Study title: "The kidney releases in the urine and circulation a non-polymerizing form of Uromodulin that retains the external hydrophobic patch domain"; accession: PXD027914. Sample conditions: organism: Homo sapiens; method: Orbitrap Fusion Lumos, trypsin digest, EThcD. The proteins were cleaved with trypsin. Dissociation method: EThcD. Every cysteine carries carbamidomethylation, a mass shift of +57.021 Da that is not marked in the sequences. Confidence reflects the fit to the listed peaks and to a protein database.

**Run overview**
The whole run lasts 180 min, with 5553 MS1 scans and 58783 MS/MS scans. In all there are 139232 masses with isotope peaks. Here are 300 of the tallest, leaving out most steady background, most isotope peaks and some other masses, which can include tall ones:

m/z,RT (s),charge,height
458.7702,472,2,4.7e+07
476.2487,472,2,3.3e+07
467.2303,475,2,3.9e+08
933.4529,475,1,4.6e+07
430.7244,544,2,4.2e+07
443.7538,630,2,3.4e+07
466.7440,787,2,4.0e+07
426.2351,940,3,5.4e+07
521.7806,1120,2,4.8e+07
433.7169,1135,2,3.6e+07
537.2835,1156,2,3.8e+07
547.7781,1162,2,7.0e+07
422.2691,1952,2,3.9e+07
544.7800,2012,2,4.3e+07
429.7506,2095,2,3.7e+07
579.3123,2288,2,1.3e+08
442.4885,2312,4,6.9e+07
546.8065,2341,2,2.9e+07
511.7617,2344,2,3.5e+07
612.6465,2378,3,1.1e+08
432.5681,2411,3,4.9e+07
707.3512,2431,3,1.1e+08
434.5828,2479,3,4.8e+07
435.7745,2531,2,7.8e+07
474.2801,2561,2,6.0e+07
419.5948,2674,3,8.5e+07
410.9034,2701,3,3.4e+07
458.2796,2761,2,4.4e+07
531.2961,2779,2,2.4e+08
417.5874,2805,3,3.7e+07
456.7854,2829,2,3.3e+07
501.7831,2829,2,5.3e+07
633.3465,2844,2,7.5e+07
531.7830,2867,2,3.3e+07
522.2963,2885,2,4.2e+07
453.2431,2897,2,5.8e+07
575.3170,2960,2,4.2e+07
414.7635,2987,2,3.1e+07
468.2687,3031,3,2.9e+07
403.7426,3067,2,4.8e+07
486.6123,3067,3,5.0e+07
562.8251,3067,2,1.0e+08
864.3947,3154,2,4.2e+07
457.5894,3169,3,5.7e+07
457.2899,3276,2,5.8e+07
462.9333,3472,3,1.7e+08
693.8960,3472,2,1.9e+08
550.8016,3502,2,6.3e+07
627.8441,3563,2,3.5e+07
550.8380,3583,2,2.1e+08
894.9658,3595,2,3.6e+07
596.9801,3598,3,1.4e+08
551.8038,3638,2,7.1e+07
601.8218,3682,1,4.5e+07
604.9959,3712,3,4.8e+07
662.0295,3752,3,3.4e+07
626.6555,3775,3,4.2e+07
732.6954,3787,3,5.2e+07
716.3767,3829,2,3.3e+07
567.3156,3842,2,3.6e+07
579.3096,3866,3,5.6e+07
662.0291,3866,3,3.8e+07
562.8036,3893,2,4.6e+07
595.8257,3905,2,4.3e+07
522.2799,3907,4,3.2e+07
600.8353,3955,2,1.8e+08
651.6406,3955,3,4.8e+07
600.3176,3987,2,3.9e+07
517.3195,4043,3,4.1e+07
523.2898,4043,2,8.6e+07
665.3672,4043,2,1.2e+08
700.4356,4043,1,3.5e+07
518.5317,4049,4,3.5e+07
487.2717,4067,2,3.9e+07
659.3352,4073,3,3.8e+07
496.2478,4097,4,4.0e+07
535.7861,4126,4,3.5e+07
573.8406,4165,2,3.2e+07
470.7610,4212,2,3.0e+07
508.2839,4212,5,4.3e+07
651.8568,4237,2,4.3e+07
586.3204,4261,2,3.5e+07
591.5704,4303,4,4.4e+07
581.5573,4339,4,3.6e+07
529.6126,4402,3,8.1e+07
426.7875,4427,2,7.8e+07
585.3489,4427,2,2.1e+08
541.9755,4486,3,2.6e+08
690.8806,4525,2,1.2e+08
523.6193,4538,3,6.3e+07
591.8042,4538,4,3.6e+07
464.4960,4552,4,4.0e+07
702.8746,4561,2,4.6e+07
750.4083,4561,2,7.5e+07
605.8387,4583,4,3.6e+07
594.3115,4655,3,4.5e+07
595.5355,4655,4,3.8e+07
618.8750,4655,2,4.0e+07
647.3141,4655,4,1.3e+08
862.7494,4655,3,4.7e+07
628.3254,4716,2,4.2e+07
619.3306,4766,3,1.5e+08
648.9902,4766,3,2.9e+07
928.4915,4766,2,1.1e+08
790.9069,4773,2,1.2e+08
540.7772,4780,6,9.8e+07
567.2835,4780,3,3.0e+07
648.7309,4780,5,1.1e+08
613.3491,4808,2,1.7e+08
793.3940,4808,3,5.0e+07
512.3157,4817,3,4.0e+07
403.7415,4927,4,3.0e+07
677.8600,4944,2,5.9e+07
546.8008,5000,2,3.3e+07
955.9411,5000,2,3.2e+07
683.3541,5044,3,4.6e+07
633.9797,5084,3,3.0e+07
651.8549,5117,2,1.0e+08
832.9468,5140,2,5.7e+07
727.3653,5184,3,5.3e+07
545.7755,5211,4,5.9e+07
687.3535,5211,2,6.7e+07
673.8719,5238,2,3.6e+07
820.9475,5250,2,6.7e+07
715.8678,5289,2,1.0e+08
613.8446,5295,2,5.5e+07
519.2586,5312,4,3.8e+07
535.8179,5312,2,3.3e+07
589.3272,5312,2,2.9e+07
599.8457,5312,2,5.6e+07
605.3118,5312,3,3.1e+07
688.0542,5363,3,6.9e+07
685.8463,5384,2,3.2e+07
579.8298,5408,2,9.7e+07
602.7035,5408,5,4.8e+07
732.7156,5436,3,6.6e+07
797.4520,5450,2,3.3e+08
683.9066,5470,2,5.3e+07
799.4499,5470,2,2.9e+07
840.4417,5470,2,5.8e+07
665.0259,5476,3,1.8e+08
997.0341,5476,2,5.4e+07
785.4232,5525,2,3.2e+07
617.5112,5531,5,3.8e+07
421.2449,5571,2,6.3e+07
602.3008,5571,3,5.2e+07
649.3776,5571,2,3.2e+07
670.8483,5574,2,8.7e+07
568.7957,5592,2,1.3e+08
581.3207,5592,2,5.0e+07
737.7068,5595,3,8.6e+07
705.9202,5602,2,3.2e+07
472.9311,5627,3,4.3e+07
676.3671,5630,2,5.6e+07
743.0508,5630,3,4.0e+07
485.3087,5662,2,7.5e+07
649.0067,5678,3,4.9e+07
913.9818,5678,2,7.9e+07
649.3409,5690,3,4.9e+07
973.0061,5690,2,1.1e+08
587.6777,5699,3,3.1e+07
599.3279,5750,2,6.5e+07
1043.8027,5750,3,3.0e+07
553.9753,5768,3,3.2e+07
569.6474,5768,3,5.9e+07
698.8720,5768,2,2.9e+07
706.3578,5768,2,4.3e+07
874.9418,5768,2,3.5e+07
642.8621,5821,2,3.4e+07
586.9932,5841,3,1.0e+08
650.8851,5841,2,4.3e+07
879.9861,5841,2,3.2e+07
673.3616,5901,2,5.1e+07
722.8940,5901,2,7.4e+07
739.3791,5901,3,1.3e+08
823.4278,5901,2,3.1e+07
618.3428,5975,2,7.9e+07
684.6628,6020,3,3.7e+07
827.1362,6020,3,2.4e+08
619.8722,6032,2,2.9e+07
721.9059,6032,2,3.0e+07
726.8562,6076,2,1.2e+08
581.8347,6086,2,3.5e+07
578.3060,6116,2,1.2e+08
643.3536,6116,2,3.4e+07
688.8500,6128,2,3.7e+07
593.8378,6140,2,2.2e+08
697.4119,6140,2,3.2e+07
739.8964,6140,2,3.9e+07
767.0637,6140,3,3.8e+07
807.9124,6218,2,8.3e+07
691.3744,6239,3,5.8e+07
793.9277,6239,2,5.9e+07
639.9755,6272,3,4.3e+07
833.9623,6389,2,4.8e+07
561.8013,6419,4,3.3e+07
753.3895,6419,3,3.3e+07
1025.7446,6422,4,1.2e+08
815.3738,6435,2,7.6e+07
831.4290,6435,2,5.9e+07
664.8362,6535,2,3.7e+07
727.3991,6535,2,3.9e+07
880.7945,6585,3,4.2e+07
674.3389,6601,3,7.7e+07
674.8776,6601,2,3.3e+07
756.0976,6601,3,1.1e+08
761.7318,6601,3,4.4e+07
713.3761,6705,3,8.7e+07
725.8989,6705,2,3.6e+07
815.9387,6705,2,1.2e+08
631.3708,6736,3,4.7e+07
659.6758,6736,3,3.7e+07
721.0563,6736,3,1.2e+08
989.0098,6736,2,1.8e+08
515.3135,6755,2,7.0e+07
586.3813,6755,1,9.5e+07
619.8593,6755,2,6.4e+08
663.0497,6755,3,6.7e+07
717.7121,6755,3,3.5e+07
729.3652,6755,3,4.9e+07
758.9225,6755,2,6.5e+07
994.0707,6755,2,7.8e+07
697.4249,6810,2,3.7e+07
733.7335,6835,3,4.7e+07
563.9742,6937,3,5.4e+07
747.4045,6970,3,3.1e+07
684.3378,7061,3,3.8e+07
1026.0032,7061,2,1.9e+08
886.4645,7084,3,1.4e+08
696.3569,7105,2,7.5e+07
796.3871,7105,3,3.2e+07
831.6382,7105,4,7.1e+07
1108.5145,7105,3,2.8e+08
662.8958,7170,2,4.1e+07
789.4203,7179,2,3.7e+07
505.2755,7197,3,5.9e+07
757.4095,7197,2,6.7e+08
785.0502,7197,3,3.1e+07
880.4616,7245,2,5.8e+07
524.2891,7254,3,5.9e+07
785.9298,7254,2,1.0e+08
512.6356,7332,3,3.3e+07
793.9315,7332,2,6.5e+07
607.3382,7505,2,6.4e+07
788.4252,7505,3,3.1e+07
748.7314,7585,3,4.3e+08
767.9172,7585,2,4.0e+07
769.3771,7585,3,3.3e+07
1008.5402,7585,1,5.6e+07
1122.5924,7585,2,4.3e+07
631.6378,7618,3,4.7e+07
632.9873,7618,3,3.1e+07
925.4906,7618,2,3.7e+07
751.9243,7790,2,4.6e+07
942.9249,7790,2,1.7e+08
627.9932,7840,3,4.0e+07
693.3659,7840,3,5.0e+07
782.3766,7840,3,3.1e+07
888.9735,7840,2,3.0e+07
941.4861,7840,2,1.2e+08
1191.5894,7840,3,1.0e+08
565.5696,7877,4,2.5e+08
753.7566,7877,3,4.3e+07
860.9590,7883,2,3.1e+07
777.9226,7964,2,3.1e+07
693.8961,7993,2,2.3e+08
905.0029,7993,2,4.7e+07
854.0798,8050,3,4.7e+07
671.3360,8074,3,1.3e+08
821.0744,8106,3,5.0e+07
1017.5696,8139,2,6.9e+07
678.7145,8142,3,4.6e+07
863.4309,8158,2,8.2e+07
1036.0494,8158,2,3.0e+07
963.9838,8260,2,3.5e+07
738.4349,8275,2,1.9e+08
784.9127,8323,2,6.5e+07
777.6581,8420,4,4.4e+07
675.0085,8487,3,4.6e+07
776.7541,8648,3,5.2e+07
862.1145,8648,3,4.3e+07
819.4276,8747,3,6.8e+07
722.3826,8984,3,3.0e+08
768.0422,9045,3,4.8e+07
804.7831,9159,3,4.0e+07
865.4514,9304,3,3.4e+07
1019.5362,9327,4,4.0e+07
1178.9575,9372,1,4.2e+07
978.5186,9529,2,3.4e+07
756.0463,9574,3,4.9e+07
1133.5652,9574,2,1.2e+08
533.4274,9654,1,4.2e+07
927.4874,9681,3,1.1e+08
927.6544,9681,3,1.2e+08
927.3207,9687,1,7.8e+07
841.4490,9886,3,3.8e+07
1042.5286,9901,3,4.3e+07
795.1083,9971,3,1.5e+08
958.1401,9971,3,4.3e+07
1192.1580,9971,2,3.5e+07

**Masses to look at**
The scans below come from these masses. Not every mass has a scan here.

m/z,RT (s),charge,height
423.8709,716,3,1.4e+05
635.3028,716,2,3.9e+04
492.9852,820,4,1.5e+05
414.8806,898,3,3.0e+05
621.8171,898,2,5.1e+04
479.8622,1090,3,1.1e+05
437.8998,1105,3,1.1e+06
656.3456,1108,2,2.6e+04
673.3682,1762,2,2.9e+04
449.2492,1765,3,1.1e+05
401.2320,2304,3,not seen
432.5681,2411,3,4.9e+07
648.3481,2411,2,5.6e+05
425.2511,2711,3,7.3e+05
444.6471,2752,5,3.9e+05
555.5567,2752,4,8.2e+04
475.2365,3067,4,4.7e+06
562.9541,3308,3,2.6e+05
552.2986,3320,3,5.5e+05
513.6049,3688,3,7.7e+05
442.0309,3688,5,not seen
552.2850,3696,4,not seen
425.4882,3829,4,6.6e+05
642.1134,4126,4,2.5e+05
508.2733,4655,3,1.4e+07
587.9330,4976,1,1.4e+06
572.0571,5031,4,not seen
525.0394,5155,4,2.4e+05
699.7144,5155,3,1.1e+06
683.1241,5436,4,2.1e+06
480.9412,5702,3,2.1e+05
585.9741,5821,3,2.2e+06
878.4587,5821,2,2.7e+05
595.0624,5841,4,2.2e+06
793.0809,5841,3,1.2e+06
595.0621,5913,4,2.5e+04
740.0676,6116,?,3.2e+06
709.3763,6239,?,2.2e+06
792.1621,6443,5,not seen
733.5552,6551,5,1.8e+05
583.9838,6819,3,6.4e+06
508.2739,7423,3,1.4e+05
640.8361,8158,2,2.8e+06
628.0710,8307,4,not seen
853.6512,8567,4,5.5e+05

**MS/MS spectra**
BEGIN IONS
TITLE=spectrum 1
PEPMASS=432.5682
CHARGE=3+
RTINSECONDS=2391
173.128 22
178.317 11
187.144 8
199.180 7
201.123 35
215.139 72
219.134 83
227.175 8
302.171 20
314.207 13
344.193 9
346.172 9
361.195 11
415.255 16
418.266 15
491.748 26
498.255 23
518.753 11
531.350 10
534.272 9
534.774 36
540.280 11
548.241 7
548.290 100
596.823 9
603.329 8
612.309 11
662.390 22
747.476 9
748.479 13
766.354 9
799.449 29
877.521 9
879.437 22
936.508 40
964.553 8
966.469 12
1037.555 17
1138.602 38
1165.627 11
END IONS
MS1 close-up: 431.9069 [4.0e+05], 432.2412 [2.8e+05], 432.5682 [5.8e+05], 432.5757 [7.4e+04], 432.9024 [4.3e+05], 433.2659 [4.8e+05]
Top hit: SLLSLMHHTTR
Conf.: secure, 99%
Marked peaks:
  548.290 y9++
  936.508 c8
  1138.602 c10
  201.123 b2
  799.449 c7
  491.748 y8++
  498.255 z4
  662.390 c6
  879.437 z7
  173.128 a2
  1037.555 c9
  418.266 c4
  314.207 b3
  966.469 z8
  540.280 z9++
  361.195 z3
  531.350 c5
  766.354 z6
  596.823 z10++
  227.175 int. LL
  199.180 int. LL-CO

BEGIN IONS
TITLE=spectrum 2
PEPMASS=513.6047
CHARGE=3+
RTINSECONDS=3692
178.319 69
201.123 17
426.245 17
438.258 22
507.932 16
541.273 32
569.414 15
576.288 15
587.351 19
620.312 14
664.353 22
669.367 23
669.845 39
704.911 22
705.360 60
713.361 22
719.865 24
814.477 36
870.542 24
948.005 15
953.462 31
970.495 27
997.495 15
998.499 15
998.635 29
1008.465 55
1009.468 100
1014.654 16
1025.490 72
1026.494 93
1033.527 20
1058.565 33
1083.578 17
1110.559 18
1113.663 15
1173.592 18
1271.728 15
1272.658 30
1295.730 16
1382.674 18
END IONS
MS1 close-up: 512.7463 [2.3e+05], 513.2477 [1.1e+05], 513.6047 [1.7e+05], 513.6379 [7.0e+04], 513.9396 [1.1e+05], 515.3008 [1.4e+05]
Top hit: LSVNGVNIM(+15.99)PDVHK
Conf.: secure, 99%
Marked peaks:
  705.360 c13++
  669.845 y12++
  814.477 c8
  1058.565 c10
  953.462 z8
  1272.658 c12
  713.361 y13++
  587.351 c6
  1110.559 z10+H
  1173.592 c11
  201.123 b2
  507.932 precursor-NH3+++
  620.312 y11++

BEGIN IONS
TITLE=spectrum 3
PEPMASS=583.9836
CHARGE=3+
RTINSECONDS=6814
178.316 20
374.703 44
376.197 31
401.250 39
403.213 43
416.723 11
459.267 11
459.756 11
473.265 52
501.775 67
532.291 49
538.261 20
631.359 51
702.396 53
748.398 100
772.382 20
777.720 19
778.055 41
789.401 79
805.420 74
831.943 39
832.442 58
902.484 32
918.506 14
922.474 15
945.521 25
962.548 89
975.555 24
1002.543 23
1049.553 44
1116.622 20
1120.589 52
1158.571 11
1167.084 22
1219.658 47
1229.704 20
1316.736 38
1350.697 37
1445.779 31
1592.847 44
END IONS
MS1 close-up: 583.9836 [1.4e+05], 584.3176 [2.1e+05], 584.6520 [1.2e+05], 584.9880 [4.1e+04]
Top hit: AKPSMVAFIGPLSEFR
Conf.: secure, 99%
Marked peaks:
  748.398 y6
  962.548 c9
  789.401 z7
  805.420 y7
  501.775 b10++
  832.442 b8
  702.396 c7
  1120.589 z10
  473.265 b9++
  631.359 c6
  532.291 c5
  1219.658 z11
  1592.847 c15
  1049.553 z9
  374.703 y6++
  403.213 y7++
  401.250 c4
  831.943 z15++
  1316.736 c13
  1350.697 z12
  902.484 z8
  1445.779 c14
  945.521 b9
  1002.543 b10
  1229.704 c12
  538.261 y4
  1116.622 c11
  918.506 y8
  416.723 b8++
  459.756 y8++

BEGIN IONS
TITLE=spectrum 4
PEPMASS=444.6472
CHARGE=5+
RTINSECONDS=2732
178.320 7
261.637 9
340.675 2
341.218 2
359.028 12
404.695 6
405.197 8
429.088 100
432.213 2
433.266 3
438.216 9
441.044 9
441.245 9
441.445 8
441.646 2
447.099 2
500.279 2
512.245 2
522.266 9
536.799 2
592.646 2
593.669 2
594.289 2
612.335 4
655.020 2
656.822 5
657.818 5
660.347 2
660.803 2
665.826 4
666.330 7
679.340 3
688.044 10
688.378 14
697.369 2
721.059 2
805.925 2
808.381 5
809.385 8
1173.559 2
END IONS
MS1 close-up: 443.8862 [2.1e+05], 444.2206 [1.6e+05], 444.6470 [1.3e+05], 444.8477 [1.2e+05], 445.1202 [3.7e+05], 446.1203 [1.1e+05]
Top hit: EDHLLINHEHGLLAKPQVR
Conf.: probable, 90%
Marked peaks:
  688.378 c18+++ iso1
  688.044 c18+++
  441.044 precursor-H2O^5
  438.216 c11+++
  441.245 precursor-NH3^5
  441.445 precursor-NH3^5 iso1
  656.822 c11++
  612.335 c16+++
  441.646 precursor-NH3^5 iso2
  655.020 c17+++
  512.245 c4
  500.279 y13+++

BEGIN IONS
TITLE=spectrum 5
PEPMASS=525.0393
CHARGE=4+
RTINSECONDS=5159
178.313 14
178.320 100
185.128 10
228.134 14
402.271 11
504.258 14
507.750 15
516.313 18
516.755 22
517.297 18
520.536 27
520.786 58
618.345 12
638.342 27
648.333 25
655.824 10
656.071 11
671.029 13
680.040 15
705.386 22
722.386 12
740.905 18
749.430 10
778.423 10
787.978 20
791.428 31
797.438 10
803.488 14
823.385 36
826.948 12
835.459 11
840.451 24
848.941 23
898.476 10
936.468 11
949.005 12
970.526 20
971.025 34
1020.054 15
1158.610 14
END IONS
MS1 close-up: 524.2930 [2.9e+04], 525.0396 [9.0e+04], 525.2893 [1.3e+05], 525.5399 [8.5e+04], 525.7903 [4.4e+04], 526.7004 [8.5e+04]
Top hit: LATVDTAKPEDHAIISIFR
Conf.: secure, 99%
Marked peaks:
  520.786 precursor-NH3++++
  971.025 c18++ iso1
  791.428 z14++
  520.536 precursor-H2O++++
  638.342 y17+++
  648.333 c12++
  840.451 c16++
  848.941 z15++
  705.386 z12++
  970.526 c18++
  517.297 c5
  740.905 z13++
  803.488 z7
  618.345 c6
  949.005 z17++
  402.271 c4
  185.128 b2
  898.476 z16++

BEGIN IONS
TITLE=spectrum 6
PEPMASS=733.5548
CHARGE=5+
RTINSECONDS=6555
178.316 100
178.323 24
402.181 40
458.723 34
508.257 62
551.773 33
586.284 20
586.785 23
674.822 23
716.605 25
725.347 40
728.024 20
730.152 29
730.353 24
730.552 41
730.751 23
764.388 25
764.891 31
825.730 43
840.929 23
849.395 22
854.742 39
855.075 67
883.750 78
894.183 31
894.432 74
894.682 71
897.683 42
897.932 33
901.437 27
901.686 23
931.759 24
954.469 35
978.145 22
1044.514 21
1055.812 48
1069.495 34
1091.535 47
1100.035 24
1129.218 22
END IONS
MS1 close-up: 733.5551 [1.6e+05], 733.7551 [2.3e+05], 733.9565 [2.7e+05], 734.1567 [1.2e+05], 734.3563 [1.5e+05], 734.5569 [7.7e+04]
Top hit: MMNAANVAIVSSYNDMLSAHQPYEHFPEQIKK
Conf.: probable, 90%
Marked peaks:
  883.750 y22+++
  855.075 y21+++ iso1
  1055.812 c28+++
  1091.535 z18++
  825.730 y20+++
  730.552 precursor-NH3^5 iso2
  854.742 y21+++
  954.469 y24+++
  1069.495 c20++
  764.891 z12++ iso1
  730.152 precursor-NH3^5
  764.388 z12++
  730.353 precursor-NH3^5 iso1
  730.751 precursor-NH3^5 iso3
  840.929 y13++
  849.395 z21+++
  978.145 y25+++
  1129.218 z30+++
  728.024 z18+++

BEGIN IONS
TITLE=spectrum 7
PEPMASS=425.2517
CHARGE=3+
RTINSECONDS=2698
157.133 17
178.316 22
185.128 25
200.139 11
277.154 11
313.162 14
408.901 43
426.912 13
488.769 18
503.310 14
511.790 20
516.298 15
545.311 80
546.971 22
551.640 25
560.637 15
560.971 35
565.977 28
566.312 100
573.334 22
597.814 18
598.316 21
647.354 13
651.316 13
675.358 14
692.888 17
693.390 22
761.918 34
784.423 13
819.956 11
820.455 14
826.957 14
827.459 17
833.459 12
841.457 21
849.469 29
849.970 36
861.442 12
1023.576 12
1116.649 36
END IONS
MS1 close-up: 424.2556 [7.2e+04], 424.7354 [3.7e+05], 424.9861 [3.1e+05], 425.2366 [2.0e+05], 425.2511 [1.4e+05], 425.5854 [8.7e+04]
Top hit: ALLVNPAVSPHR
Conf.: probable, 90%
Marked peaks:
  545.311 y10++
  1116.649 c11
  185.128 b2
  488.769 y9++
  157.133 a2
  861.442 z8

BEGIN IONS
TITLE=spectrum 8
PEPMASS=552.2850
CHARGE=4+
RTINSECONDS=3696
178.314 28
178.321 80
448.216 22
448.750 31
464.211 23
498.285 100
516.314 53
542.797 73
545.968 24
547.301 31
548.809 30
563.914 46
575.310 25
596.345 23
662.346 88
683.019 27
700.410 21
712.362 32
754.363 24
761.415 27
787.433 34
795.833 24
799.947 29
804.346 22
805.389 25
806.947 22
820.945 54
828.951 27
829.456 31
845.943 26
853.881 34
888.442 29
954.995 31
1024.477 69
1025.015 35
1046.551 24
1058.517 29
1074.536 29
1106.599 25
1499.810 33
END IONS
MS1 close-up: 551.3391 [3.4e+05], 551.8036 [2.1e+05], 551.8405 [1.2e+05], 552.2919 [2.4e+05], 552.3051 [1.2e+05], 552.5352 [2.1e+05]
Top hit: GSHAFFASVHSHPQTLDVLR
Conf.: probable, 90%
Marked peaks:
  1025.015 c19++
  954.995 z17++
  1058.517 c10
  845.943 z15++
  575.310 z10++
  754.363 c14++
  700.410 z6

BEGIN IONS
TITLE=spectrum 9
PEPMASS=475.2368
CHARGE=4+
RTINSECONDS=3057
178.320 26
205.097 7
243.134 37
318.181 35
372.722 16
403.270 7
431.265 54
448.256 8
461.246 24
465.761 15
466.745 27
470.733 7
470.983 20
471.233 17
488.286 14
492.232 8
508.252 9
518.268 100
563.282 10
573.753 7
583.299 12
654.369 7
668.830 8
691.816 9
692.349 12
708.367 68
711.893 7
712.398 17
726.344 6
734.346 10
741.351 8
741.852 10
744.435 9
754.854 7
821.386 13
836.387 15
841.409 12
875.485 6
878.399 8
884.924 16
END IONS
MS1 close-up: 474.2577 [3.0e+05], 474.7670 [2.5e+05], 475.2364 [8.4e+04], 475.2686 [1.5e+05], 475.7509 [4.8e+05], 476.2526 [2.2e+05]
Top hit: not identified

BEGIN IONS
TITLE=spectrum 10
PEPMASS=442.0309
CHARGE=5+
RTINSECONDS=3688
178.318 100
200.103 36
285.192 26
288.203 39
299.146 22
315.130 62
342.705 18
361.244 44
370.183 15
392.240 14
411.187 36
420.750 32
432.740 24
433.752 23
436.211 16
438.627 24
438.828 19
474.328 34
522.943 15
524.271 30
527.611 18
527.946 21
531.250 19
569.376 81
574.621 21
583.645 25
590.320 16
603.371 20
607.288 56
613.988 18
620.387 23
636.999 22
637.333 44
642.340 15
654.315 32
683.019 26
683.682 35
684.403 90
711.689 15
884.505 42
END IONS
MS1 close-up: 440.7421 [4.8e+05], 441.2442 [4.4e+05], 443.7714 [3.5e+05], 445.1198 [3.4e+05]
Top hit: GSHAFFASVHSHPQTLDVLR
Conf.: favoured, 70%
Marked peaks:
  607.288 b17+++
  637.333 z17+++ iso1
  288.203 y2
  683.682 c19+++
  438.627 precursor-NH3^5
  636.999 z17+++
  299.146 c3
  574.621 c16+++
  438.828 precursor-NH3^5 iso1
  531.250 b15+++
  370.183 c4
  711.689 z19+++
  642.340 y17+++

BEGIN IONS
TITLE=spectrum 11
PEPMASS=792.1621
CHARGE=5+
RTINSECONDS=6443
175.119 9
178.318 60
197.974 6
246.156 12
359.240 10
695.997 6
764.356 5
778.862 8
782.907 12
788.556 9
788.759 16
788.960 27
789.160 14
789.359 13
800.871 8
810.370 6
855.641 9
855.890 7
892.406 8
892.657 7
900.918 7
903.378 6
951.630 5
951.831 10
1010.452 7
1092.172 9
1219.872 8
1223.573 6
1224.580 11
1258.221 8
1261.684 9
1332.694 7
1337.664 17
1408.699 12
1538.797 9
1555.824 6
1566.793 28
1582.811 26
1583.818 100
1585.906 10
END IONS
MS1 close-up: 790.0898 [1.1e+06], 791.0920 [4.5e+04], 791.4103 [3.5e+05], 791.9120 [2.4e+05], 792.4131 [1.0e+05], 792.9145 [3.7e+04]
Top hit: LGNFAHDTGEGSISPYHRENGGDLTWELGSGYFGCR
Conf.: uncertain, 60%
Marked peaks:
  788.960 precursor-NH3^5 iso1
  788.759 precursor-NH3^5
  789.160 precursor-NH3^5 iso2
  789.359 precursor-NH3^5 iso3
  788.556 precursor-H2O^5
  175.119 y1
  892.406 b17++
  900.918 c17++
  695.997 c19+++
  903.378 y8
  810.370 c23+++
  764.356 y13-H2O++

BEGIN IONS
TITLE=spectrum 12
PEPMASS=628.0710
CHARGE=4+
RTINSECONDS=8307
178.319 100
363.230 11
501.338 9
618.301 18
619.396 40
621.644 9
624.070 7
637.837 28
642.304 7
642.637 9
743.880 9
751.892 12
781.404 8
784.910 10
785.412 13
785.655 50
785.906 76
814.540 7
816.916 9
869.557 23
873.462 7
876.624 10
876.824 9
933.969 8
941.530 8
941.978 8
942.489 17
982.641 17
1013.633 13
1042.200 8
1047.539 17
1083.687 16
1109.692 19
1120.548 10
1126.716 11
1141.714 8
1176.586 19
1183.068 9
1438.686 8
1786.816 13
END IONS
Top hit: KECLAYIEEVWTDMRPLSLR
Conf.: favoured, 65%
Marked peaks:
  637.837 y10++
  1176.586 c19++
  618.301 b10++
  751.892 y12++
  363.230 z6++
  642.637 b15+++ iso1
  743.880 z12++
  1183.068 z19++
  1438.686 c11
  642.304 b15+++

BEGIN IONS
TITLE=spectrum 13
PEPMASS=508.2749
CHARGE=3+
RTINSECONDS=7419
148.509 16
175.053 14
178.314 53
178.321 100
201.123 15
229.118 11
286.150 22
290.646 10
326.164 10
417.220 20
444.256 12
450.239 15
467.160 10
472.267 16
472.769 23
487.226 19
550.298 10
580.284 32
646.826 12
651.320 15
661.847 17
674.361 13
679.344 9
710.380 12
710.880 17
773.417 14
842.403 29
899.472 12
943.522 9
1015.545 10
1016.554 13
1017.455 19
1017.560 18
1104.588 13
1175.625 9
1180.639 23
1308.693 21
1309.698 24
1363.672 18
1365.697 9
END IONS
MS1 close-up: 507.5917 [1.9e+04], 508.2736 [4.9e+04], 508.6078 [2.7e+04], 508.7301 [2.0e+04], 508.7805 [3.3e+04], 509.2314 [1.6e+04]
Top hit: SLMATVLGVAYGQGR
Conf.: secure, 99%
Marked peaks:
  580.284 y5
  1309.698 c13 iso1
  1180.639 c12
  1308.693 c13
  417.220 y4
  661.847 y13++
  710.880 z14++ iso1
  201.123 b2
  651.320 y6
  773.417 b8
  1104.588 z11
  710.380 z14++
  290.646 y5++
  326.164 y6++
  1175.625 z12
  943.522 b10

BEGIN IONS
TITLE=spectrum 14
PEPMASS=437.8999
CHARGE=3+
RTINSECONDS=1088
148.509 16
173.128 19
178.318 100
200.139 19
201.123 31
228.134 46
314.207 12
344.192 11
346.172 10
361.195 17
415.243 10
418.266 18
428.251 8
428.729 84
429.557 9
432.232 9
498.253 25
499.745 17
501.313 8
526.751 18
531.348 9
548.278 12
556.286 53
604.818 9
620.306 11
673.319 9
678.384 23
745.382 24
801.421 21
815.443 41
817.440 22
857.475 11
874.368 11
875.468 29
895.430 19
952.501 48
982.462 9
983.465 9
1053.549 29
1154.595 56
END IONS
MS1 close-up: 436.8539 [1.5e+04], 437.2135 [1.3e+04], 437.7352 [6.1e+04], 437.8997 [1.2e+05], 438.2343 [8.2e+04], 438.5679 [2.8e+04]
Compared with scan 1, this peptide measures about 16.00 Da heavier. Shared peaks include that scan's b2, b3, c4, c5, z3 and z4. Shifted by that mass: that scan's c6 to 678.384, c7 to 815.443, c8 to 952.501, c9 to 1053.549, c10 to 1154.595.
Top hit: SLLSLM(+15.99)HHTTR
Conf.: secure, 99%
Marked peaks:
  1154.595 c10
  556.286 y9++
  952.501 c8
  815.443 c7
  201.123 b2
  1053.549 c9
  498.253 z4
  678.384 c6
  895.430 z7
  173.128 a2
  418.266 c4
  499.745 y8++
  361.195 z3
  548.278 z9++
  314.207 b3
  531.348 c5
  983.465 z8+H
  982.462 z8
  604.818 z10++

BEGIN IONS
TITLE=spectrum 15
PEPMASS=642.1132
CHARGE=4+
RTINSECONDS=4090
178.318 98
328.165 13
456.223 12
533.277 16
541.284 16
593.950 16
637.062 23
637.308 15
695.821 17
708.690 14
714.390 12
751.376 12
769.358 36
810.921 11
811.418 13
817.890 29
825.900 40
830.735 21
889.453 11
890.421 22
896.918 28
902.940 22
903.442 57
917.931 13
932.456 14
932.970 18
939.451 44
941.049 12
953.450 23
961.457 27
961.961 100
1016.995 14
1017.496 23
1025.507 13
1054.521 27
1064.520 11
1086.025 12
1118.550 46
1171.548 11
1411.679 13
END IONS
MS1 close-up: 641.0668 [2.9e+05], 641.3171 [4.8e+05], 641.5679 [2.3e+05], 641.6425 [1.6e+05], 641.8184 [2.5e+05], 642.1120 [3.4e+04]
Top hit: YAHLGGANPPIIVIHGNQIEKVPK
Conf.: uncertain, 60%
Marked peaks:
  961.457 b10-NH3

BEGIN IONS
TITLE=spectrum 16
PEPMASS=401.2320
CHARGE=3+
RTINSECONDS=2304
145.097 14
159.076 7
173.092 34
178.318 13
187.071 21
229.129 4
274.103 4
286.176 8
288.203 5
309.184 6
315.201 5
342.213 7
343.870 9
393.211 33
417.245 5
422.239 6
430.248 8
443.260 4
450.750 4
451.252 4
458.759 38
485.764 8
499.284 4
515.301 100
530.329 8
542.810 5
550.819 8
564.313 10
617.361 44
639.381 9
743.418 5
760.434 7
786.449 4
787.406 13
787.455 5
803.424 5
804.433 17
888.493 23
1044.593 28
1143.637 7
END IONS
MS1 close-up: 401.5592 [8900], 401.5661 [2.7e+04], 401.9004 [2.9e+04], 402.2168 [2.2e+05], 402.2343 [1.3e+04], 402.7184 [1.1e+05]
Top hit: TALGGFVPQRR
Conf.: secure, 99%
Marked peaks:
  515.301 y9++
  458.759 y8++
  173.092 b2
  1044.593 c10
  888.493 c9
  145.097 a2
  564.313 c6
  639.381 z5
  343.870 y9+++
  286.176 b3
  430.248 y7++
  550.819 y10++
  760.434 c8
  422.239 z7++
  542.810 z10++
  315.201 z2
  787.455 z6+H
  417.245 c5
  786.449 z6
  451.252 z8++ iso1
  450.750 z8++
  443.260 z3

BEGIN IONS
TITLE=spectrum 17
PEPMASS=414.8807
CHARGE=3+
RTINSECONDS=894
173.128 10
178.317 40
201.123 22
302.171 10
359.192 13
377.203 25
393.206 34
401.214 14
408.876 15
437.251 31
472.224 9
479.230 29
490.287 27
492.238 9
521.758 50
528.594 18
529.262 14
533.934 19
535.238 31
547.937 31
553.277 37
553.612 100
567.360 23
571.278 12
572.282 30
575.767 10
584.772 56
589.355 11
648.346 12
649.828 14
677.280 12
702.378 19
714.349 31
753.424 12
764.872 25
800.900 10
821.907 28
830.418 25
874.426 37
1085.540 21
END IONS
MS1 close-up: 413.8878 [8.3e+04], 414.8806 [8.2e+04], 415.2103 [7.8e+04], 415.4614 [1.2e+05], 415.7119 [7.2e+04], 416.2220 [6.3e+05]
Top hit: VTVIHDACATR
Conf.: secure, 99%
Marked peaks:
  521.758 y9++
  572.282 y10++
  567.360 c5
  201.123 b2
  1085.540 c10
  408.876 precursor-H2O+++
  677.280 z6
  753.424 c7
  173.128 a2
  472.224 y8++

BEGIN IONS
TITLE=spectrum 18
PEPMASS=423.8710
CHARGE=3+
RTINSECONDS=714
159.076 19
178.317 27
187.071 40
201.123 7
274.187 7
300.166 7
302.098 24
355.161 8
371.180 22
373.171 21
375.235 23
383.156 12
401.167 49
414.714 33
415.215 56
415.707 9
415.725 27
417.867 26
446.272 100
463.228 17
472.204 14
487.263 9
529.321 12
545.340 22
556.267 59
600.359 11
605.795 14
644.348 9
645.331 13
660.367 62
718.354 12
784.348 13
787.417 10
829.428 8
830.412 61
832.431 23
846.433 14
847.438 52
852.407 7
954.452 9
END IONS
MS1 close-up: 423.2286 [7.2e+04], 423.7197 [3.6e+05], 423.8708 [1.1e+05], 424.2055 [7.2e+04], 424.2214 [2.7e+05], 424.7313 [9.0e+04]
Top hit: GTWGNHGGAVDAK
Conf.: probable, 90%
Marked peaks:
  556.267 y11++
  415.215 y4-NH3
  417.867 precursor-H2O+++
  371.180 y11+++
  159.076 b2
  463.228 y10++
  784.348 c8
  487.263 z5
  954.452 c10
  852.407 z9
  201.123 y2-NH3

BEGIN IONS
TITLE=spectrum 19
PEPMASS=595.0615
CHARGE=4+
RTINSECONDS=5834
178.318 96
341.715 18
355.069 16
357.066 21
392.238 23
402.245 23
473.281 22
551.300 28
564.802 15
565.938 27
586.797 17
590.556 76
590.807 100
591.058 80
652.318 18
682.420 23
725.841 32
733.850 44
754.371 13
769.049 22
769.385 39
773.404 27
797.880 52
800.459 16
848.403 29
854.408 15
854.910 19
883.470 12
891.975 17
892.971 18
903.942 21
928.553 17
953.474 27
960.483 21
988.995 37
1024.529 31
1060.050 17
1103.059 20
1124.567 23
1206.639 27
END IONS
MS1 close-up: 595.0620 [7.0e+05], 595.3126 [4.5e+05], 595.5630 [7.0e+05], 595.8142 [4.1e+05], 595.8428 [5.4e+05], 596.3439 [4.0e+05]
Top hit: RLDALLTQYDDADAEVLKAEK
Conf.: secure, 99%
Marked peaks:
  590.807 precursor-NH3++++
  591.058 precursor-NH3++++ iso1
  590.556 precursor-H2O++++
  797.880 y14++
  733.850 y13++
  988.995 z18++
  725.841 z13++
  1024.529 c18++
  848.403 y15++
  565.938 y15+++
  1206.639 c10
  953.474 z17++
  402.245 c3
  682.420 b6
  392.238 b7++
  1124.567 c20++
  473.281 c4
  903.942 c16++
  960.483 c17++
  1103.059 z20++
  854.910 c15++ iso1
  341.715 b6++
  652.318 y12++
  586.797 z11++
  1060.050 c19++
  928.553 c8
  800.459 z7
  854.408 c15++
  754.371 c13++

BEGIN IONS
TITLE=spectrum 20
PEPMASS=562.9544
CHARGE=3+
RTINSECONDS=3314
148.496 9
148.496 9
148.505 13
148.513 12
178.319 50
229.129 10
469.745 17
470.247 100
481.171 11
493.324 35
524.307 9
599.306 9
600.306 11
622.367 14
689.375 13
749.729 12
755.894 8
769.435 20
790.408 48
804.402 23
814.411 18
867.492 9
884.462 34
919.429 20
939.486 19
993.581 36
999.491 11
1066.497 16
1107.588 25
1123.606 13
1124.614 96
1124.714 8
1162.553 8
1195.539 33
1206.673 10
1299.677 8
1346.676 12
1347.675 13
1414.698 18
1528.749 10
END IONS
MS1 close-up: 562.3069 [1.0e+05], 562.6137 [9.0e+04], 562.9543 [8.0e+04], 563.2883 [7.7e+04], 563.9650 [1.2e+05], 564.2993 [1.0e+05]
Top hit: HIPKEFDDYIANPK
Conf.: secure, 99%
Marked peaks:
  493.324 c4
  884.462 c7
  1195.539 z10
  804.402 z7
  769.435 c6
  919.429 z8
  1066.497 z9
  622.367 c5
  1347.675 c11 iso1
  689.375 z6
  1346.676 c11
  999.491 c8
  1162.553 c9

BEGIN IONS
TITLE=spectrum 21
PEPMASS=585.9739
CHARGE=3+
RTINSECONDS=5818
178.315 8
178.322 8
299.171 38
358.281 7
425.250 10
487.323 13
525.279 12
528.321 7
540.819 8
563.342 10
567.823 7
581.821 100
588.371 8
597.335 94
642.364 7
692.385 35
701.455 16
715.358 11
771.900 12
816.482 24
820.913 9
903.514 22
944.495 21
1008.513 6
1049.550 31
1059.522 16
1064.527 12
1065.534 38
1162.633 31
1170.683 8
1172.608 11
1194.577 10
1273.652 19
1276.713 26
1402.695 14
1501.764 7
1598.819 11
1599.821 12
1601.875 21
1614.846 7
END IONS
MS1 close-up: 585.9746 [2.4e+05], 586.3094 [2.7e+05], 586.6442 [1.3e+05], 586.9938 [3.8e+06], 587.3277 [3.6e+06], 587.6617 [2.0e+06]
Top hit: VNIVSYEWGEYIKR
Conf.: secure, 99%
Marked peaks:
  1065.534 c9
  692.385 z5
  771.900 y12++
  1599.821 c13 iso1
  1064.527 z8
  1598.819 c13
  715.358 y11++
  1194.577 c10
  563.342 z4
  820.913 z13++
  1008.513 c8

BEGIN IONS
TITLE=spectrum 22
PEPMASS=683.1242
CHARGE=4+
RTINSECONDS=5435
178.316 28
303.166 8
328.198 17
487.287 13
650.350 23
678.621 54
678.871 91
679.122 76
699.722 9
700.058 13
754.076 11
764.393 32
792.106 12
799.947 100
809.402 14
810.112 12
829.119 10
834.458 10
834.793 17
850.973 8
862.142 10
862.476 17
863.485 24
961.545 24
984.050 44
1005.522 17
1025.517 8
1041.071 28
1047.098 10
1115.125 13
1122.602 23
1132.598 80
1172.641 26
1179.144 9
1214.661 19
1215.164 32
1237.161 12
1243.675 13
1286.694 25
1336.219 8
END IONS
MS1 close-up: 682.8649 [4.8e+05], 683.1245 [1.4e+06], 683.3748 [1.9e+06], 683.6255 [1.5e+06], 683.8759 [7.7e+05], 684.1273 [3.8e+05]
Top hit: EVGALYNAPVTRPVVAAVPAVHDEVR
Conf.: secure, 99%
Marked peaks:
  799.947 z15++
  678.871 precursor-NH3++++
  1132.598 c11
  679.122 precursor-NH3++++ iso1
  678.621 precursor-H2O++++
  984.050 z19++
  764.393 c7
  1215.164 z23++ iso1
  1041.071 z20++
  1172.641 c23++
  1286.694 c25++
  863.485 c17++
  961.545 c19++
  650.350 c6
  1122.602 z21++
  1214.661 z23++
  862.476 z25+++ iso1
  1005.522 z9
  834.793 y24+++ iso1
  809.402 z7
  487.287 c5
  700.058 y20+++ iso1
  1115.125 c22++
  810.112 z23+++
  1237.161 c24++
  754.076 y21+++
  829.119 z24+++
  862.142 z25+++
  834.458 y24+++
  1179.144 z22++
  699.722 y20+++
  303.166 c3

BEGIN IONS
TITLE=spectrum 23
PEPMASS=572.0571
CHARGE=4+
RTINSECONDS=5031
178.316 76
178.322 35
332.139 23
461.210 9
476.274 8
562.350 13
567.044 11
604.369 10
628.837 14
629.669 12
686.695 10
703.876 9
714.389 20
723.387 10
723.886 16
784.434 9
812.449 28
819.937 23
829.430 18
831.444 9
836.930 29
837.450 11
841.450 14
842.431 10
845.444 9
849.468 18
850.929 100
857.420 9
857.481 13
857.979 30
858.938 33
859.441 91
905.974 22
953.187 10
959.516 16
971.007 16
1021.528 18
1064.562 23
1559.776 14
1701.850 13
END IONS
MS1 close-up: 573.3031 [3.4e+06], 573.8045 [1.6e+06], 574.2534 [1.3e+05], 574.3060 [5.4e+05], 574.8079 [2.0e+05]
Top hit: VGATAPQAAGVIHTDFEKGFIR
Conf.: probable, 90%
Marked peaks:
  1064.562 c21++
  905.974 c18++
  1021.528 z19++
  971.007 z18++
  723.886 z12++ iso1
  628.837 b14-H2O++
  841.450 c10
  723.387 z12++
  604.369 z5
  686.695 y19+++
  784.434 c9
  703.876 c15++
  476.274 z4

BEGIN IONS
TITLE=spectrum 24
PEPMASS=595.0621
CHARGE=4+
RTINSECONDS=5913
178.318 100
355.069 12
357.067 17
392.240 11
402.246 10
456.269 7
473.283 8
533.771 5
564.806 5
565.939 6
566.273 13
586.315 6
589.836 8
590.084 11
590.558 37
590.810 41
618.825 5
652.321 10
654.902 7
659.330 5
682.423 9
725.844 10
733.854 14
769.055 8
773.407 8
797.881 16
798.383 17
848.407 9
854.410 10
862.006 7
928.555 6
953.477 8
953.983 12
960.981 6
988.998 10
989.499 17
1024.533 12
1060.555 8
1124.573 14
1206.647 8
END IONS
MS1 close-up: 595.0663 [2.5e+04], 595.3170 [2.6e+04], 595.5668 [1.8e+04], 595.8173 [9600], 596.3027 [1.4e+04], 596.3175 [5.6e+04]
The same precursor as scan 19. Recurring here: that scan's y12++, y13++, y14++, y15++, y15+++, z13++, z17++ and z18++.
Top hit: RLDALLTQYDDADAEVLKAEK
Conf.: secure, 99%
Marked peaks:
  590.810 precursor-NH3++++
  590.558 precursor-H2O++++
  989.499 z18++ iso1
  798.383 y14++ iso1
  797.881 y14++
  1124.573 c20++
  733.854 y13++
  566.273 y15+++ iso1
  953.983 z17++ iso1
  1024.533 c18++
  392.240 b7++
  652.321 y12++
  854.410 c15++
  725.844 z13++
  402.246 c3
  988.998 z18++
  682.423 b6
  848.407 y15++
  953.477 z17++
  1206.647 c10
  473.283 c4
  456.269 b8++
  565.939 y15+++
  928.555 c8

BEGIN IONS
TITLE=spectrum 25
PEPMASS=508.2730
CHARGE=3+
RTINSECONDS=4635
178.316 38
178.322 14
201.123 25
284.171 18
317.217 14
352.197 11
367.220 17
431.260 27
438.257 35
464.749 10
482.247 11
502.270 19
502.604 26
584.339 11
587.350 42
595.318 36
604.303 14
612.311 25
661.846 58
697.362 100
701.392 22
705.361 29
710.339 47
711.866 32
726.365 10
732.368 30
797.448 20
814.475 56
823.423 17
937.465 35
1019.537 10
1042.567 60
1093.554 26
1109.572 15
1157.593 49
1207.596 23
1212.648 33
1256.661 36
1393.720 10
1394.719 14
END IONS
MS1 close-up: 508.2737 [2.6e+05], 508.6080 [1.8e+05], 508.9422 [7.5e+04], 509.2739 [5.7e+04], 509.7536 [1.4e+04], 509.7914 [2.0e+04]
Against scan 2, the neutral mass is about 16.00 Da lighter. The peaks in common include scan 2's b2, c6 and c8. Moved by the same mass, divided by the ion's charge: that scan's c10 to 1042.567, c11 to 1157.593, c12 to 1256.661, c13++ to 697.362, y11++ to 612.311.
Top hit: LSVNGVNIMPDVHK
Conf.: secure, 99%
Marked peaks:
  697.362 c13++
  1042.567 c10
  661.846 y12++
  814.475 c8
  1157.593 c11
  710.339 z6
  587.350 c6
  595.318 y5
  1256.661 c12
  937.465 z8
  705.361 y13++
  431.260 c4
  502.604 precursor-H2O+++ iso1
  1093.554 z10
  201.123 b2
  612.311 y11++
  1207.596 z11
  701.392 c7
  797.448 b8
  502.270 precursor-H2O+++
  284.171 y2
  823.423 z7
  367.220 z3
  1109.572 y10
  1394.719 c13 iso1
  604.303 z11++
  317.217 c3
  482.247 z4
  1393.720 c13

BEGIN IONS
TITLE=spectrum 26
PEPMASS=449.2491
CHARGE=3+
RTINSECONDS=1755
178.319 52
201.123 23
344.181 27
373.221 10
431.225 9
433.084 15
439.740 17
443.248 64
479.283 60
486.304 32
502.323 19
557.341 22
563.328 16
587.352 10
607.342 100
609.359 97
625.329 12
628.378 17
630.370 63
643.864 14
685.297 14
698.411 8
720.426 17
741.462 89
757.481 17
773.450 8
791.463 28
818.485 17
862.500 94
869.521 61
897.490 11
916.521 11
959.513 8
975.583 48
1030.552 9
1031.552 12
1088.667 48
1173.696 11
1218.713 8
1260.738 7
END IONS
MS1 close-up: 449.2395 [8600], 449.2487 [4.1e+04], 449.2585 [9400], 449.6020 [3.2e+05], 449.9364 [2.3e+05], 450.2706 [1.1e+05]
Top hit: QAVDTIKADASVK
Conf.: probable, 90%
Marked peaks:
  443.248 precursor-H2O+++
  1031.552 z10
  916.521 z9
  1030.552 c10
  431.225 c4
  773.450 c7
  959.513 c9

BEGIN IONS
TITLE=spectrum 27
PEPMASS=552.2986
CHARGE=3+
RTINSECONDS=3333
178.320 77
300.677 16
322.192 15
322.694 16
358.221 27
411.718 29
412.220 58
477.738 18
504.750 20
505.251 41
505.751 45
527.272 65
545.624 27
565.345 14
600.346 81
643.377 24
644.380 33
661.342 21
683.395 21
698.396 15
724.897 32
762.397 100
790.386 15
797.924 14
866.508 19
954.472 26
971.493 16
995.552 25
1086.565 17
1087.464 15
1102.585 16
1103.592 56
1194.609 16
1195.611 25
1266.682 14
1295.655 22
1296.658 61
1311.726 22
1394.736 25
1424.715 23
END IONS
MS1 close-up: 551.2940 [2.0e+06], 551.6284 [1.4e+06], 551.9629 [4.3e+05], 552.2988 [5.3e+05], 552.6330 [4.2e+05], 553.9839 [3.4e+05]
Top hit: LSIHPSITEQPAYAK
Conf.: uncertain, 60%
Marked peaks:
  762.397 y14-H2O++
  995.552 c9
  661.342 z6
  866.508 c8
  790.386 z7
  565.345 c5

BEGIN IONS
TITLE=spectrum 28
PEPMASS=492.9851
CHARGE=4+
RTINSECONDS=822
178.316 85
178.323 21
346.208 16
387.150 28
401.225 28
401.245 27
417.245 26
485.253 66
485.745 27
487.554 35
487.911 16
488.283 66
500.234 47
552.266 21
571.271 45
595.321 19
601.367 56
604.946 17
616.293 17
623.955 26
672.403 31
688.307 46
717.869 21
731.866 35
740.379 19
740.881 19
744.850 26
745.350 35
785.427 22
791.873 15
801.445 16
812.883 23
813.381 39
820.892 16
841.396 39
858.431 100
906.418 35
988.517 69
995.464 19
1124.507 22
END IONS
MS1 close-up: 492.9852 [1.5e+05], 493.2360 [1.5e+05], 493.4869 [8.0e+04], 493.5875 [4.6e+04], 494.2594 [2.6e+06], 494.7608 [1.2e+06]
Top hit: VGDGAGHQQQENHLHWR
Conf.: secure, 99%
Marked peaks:
  688.307 c13++
  841.396 z14++
  813.381 c15++
  745.350 c14++ iso1
  906.418 c16++
  744.850 c14++
  623.955 y16+++
  812.883 z13++
  1124.507 c11
  552.266 z8++
  595.321 z4
  995.464 c10
  604.946 y15+++
  616.293 z9++
  820.892 y13++

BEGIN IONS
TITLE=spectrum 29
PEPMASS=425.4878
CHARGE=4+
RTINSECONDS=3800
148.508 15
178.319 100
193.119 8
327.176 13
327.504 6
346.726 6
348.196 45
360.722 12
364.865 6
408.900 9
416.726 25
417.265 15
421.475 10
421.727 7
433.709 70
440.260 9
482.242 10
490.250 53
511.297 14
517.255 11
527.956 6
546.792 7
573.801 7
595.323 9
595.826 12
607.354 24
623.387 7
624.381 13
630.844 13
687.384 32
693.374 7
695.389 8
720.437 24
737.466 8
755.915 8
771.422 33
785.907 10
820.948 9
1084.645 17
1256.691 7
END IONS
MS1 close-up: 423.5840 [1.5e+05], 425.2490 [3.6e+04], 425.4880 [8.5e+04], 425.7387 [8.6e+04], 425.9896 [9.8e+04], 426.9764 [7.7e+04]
Top hit: TAHIALLLYADGERR
Conf.: secure, 99%
Marked peaks:
  433.709 y7++
  490.250 y8++
  771.422 c14++
  687.384 z12++
  607.354 b6
  720.437 b7
  1084.645 c10
  417.265 b8++
  511.297 c5
  624.381 c6
  630.844 z11++
  327.176 c3
  360.722 b7++
  595.826 z10++ iso1
  482.242 z8++
  595.323 z10++
  440.260 c4
  737.466 c7
  695.389 y12++
  755.915 z13++
  546.792 y9++
  693.374 c13++
  1256.691 c12
  527.956 z14+++
  364.865 y9+++

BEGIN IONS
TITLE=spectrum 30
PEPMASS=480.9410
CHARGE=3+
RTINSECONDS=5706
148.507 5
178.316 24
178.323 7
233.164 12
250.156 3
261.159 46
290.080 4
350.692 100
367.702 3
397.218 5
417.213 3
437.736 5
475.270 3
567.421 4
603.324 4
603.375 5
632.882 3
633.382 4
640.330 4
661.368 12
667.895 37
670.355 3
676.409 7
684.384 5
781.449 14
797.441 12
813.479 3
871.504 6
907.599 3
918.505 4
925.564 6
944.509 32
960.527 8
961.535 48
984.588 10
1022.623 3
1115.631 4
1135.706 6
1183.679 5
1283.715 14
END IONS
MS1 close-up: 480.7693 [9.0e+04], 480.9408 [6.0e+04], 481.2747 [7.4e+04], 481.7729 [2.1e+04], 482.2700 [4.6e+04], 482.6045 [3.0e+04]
Top hit: CELLKLPLMAPR
Conf.: secure, 99%
Marked peaks:
  1283.715 c11
  781.449 z7
  661.368 c5
  984.588 c8
  871.504 c7
  925.564 y8
  1135.706 z10
  684.384 y6
  1115.631 c9
  633.382 z11++ iso1
  290.080 b2
  632.882 z11++
  1022.623 z9

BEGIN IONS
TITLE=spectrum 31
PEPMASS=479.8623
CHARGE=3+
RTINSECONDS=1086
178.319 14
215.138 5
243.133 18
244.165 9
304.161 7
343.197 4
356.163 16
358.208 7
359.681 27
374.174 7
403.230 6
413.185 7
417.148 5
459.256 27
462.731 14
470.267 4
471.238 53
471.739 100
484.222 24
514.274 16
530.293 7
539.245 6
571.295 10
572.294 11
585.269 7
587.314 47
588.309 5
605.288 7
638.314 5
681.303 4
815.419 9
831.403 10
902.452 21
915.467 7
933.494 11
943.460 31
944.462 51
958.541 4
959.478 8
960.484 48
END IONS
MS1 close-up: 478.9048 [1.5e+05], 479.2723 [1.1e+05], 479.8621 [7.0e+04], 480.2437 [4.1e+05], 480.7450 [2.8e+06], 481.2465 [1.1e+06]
Top hit: MHCPFCGANDTK
Conf.: uncertain, 60%
Marked peaks:
  605.288 y6
  417.148 b6++
Probably co-isolated: ELMGATNPK/2 at m/z 480.75, with b2 243.133, y2 244.165, y3 358.208, b3 374.174, y4 459.256, y5 530.293, y6 587.314

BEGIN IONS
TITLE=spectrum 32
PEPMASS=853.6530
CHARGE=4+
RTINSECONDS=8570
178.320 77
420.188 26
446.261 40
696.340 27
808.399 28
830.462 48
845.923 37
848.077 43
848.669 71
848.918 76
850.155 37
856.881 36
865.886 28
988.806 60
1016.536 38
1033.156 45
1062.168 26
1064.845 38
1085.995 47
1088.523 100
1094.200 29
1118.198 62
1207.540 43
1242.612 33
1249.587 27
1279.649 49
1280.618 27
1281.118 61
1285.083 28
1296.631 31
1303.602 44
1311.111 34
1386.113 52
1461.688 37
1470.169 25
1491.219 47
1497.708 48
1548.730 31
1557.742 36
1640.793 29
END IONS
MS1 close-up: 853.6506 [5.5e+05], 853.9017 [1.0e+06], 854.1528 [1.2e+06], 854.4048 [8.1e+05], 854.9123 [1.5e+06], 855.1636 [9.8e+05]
Top hit: WSEALFGYTIGHPDDDLSFDERDSAPFVPK
Conf.: probable, 90%
Marked peaks:
  1386.113 c24++
  1085.995 z19++
  1461.688 z26++
  1311.111 y23++
  1242.612 c11
  808.399 c7
  1285.083 c22++
  696.340 z12++
  420.188 c3
  1470.169 c26++

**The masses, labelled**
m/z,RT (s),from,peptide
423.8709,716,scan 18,GTWGNHGGAVDAK
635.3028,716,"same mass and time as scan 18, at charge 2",GTWGNHGGAVDAK
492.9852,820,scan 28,VGDGAGHQQQENHLHWR
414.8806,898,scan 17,VTVIHDACATR
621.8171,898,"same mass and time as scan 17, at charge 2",VTVIHDACATR
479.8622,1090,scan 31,MHCPFCGANDTK (uncertain)
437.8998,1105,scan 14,SLLSLM(+15.99)HHTTR
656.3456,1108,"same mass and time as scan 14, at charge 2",SLLSLM(+15.99)HHTTR
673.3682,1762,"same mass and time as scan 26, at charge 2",QAVDTIKADASVK
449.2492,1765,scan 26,QAVDTIKADASVK
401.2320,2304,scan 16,TALGGFVPQRR
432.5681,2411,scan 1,SLLSLMHHTTR
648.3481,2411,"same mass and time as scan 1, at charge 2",SLLSLMHHTTR
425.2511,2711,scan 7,ALLVNPAVSPHR
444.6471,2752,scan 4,EDHLLINHEHGLLAKPQVR
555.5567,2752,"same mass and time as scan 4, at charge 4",EDHLLINHEHGLLAKPQVR
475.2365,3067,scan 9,unknown
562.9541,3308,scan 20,HIPKEFDDYIANPK
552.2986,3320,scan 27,LSIHPSITEQPAYAK (uncertain)
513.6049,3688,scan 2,LSVNGVNIM(+15.99)PDVHK
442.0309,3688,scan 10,GSHAFFASVHSHPQTLDVLR (uncertain)
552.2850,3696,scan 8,GSHAFFASVHSHPQTLDVLR
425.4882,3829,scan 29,TAHIALLLYADGERR
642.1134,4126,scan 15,YAHLGGANPPIIVIHGNQIEKVPK (uncertain)
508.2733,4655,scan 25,LSVNGVNIMPDVHK
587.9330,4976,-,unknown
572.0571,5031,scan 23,VGATAPQAAGVIHTDFEKGFIR
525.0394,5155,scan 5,LATVDTAKPEDHAIISIFR
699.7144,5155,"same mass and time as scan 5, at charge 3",LATVDTAKPEDHAIISIFR
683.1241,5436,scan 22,EVGALYNAPVTRPVVAAVPAVHDEVR
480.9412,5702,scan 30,CELLKLPLMAPR
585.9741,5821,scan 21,VNIVSYEWGEYIKR
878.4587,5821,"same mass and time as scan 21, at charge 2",VNIVSYEWGEYIKR
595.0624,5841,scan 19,RLDALLTQYDDADAEVLKAEK
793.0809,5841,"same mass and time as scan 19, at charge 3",RLDALLTQYDDADAEVLKAEK
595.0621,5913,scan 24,RLDALLTQYDDADAEVLKAEK
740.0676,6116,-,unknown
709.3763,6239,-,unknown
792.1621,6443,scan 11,LGNFAHDTGEGSISPYHRENGGDLTWELGSGYFGCR (uncertain)
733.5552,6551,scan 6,MMNAANVAIVSSYNDMLSAHQPYEHFPEQIKK
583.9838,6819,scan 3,AKPSMVAFIGPLSEFR
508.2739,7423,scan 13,SLMATVLGVAYGQGR
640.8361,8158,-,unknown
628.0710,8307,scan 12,KECLAYIEEVWTDMRPLSLR (uncertain)
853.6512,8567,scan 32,WSEALFGYTIGHPDDDLSFDERDSAPFVPK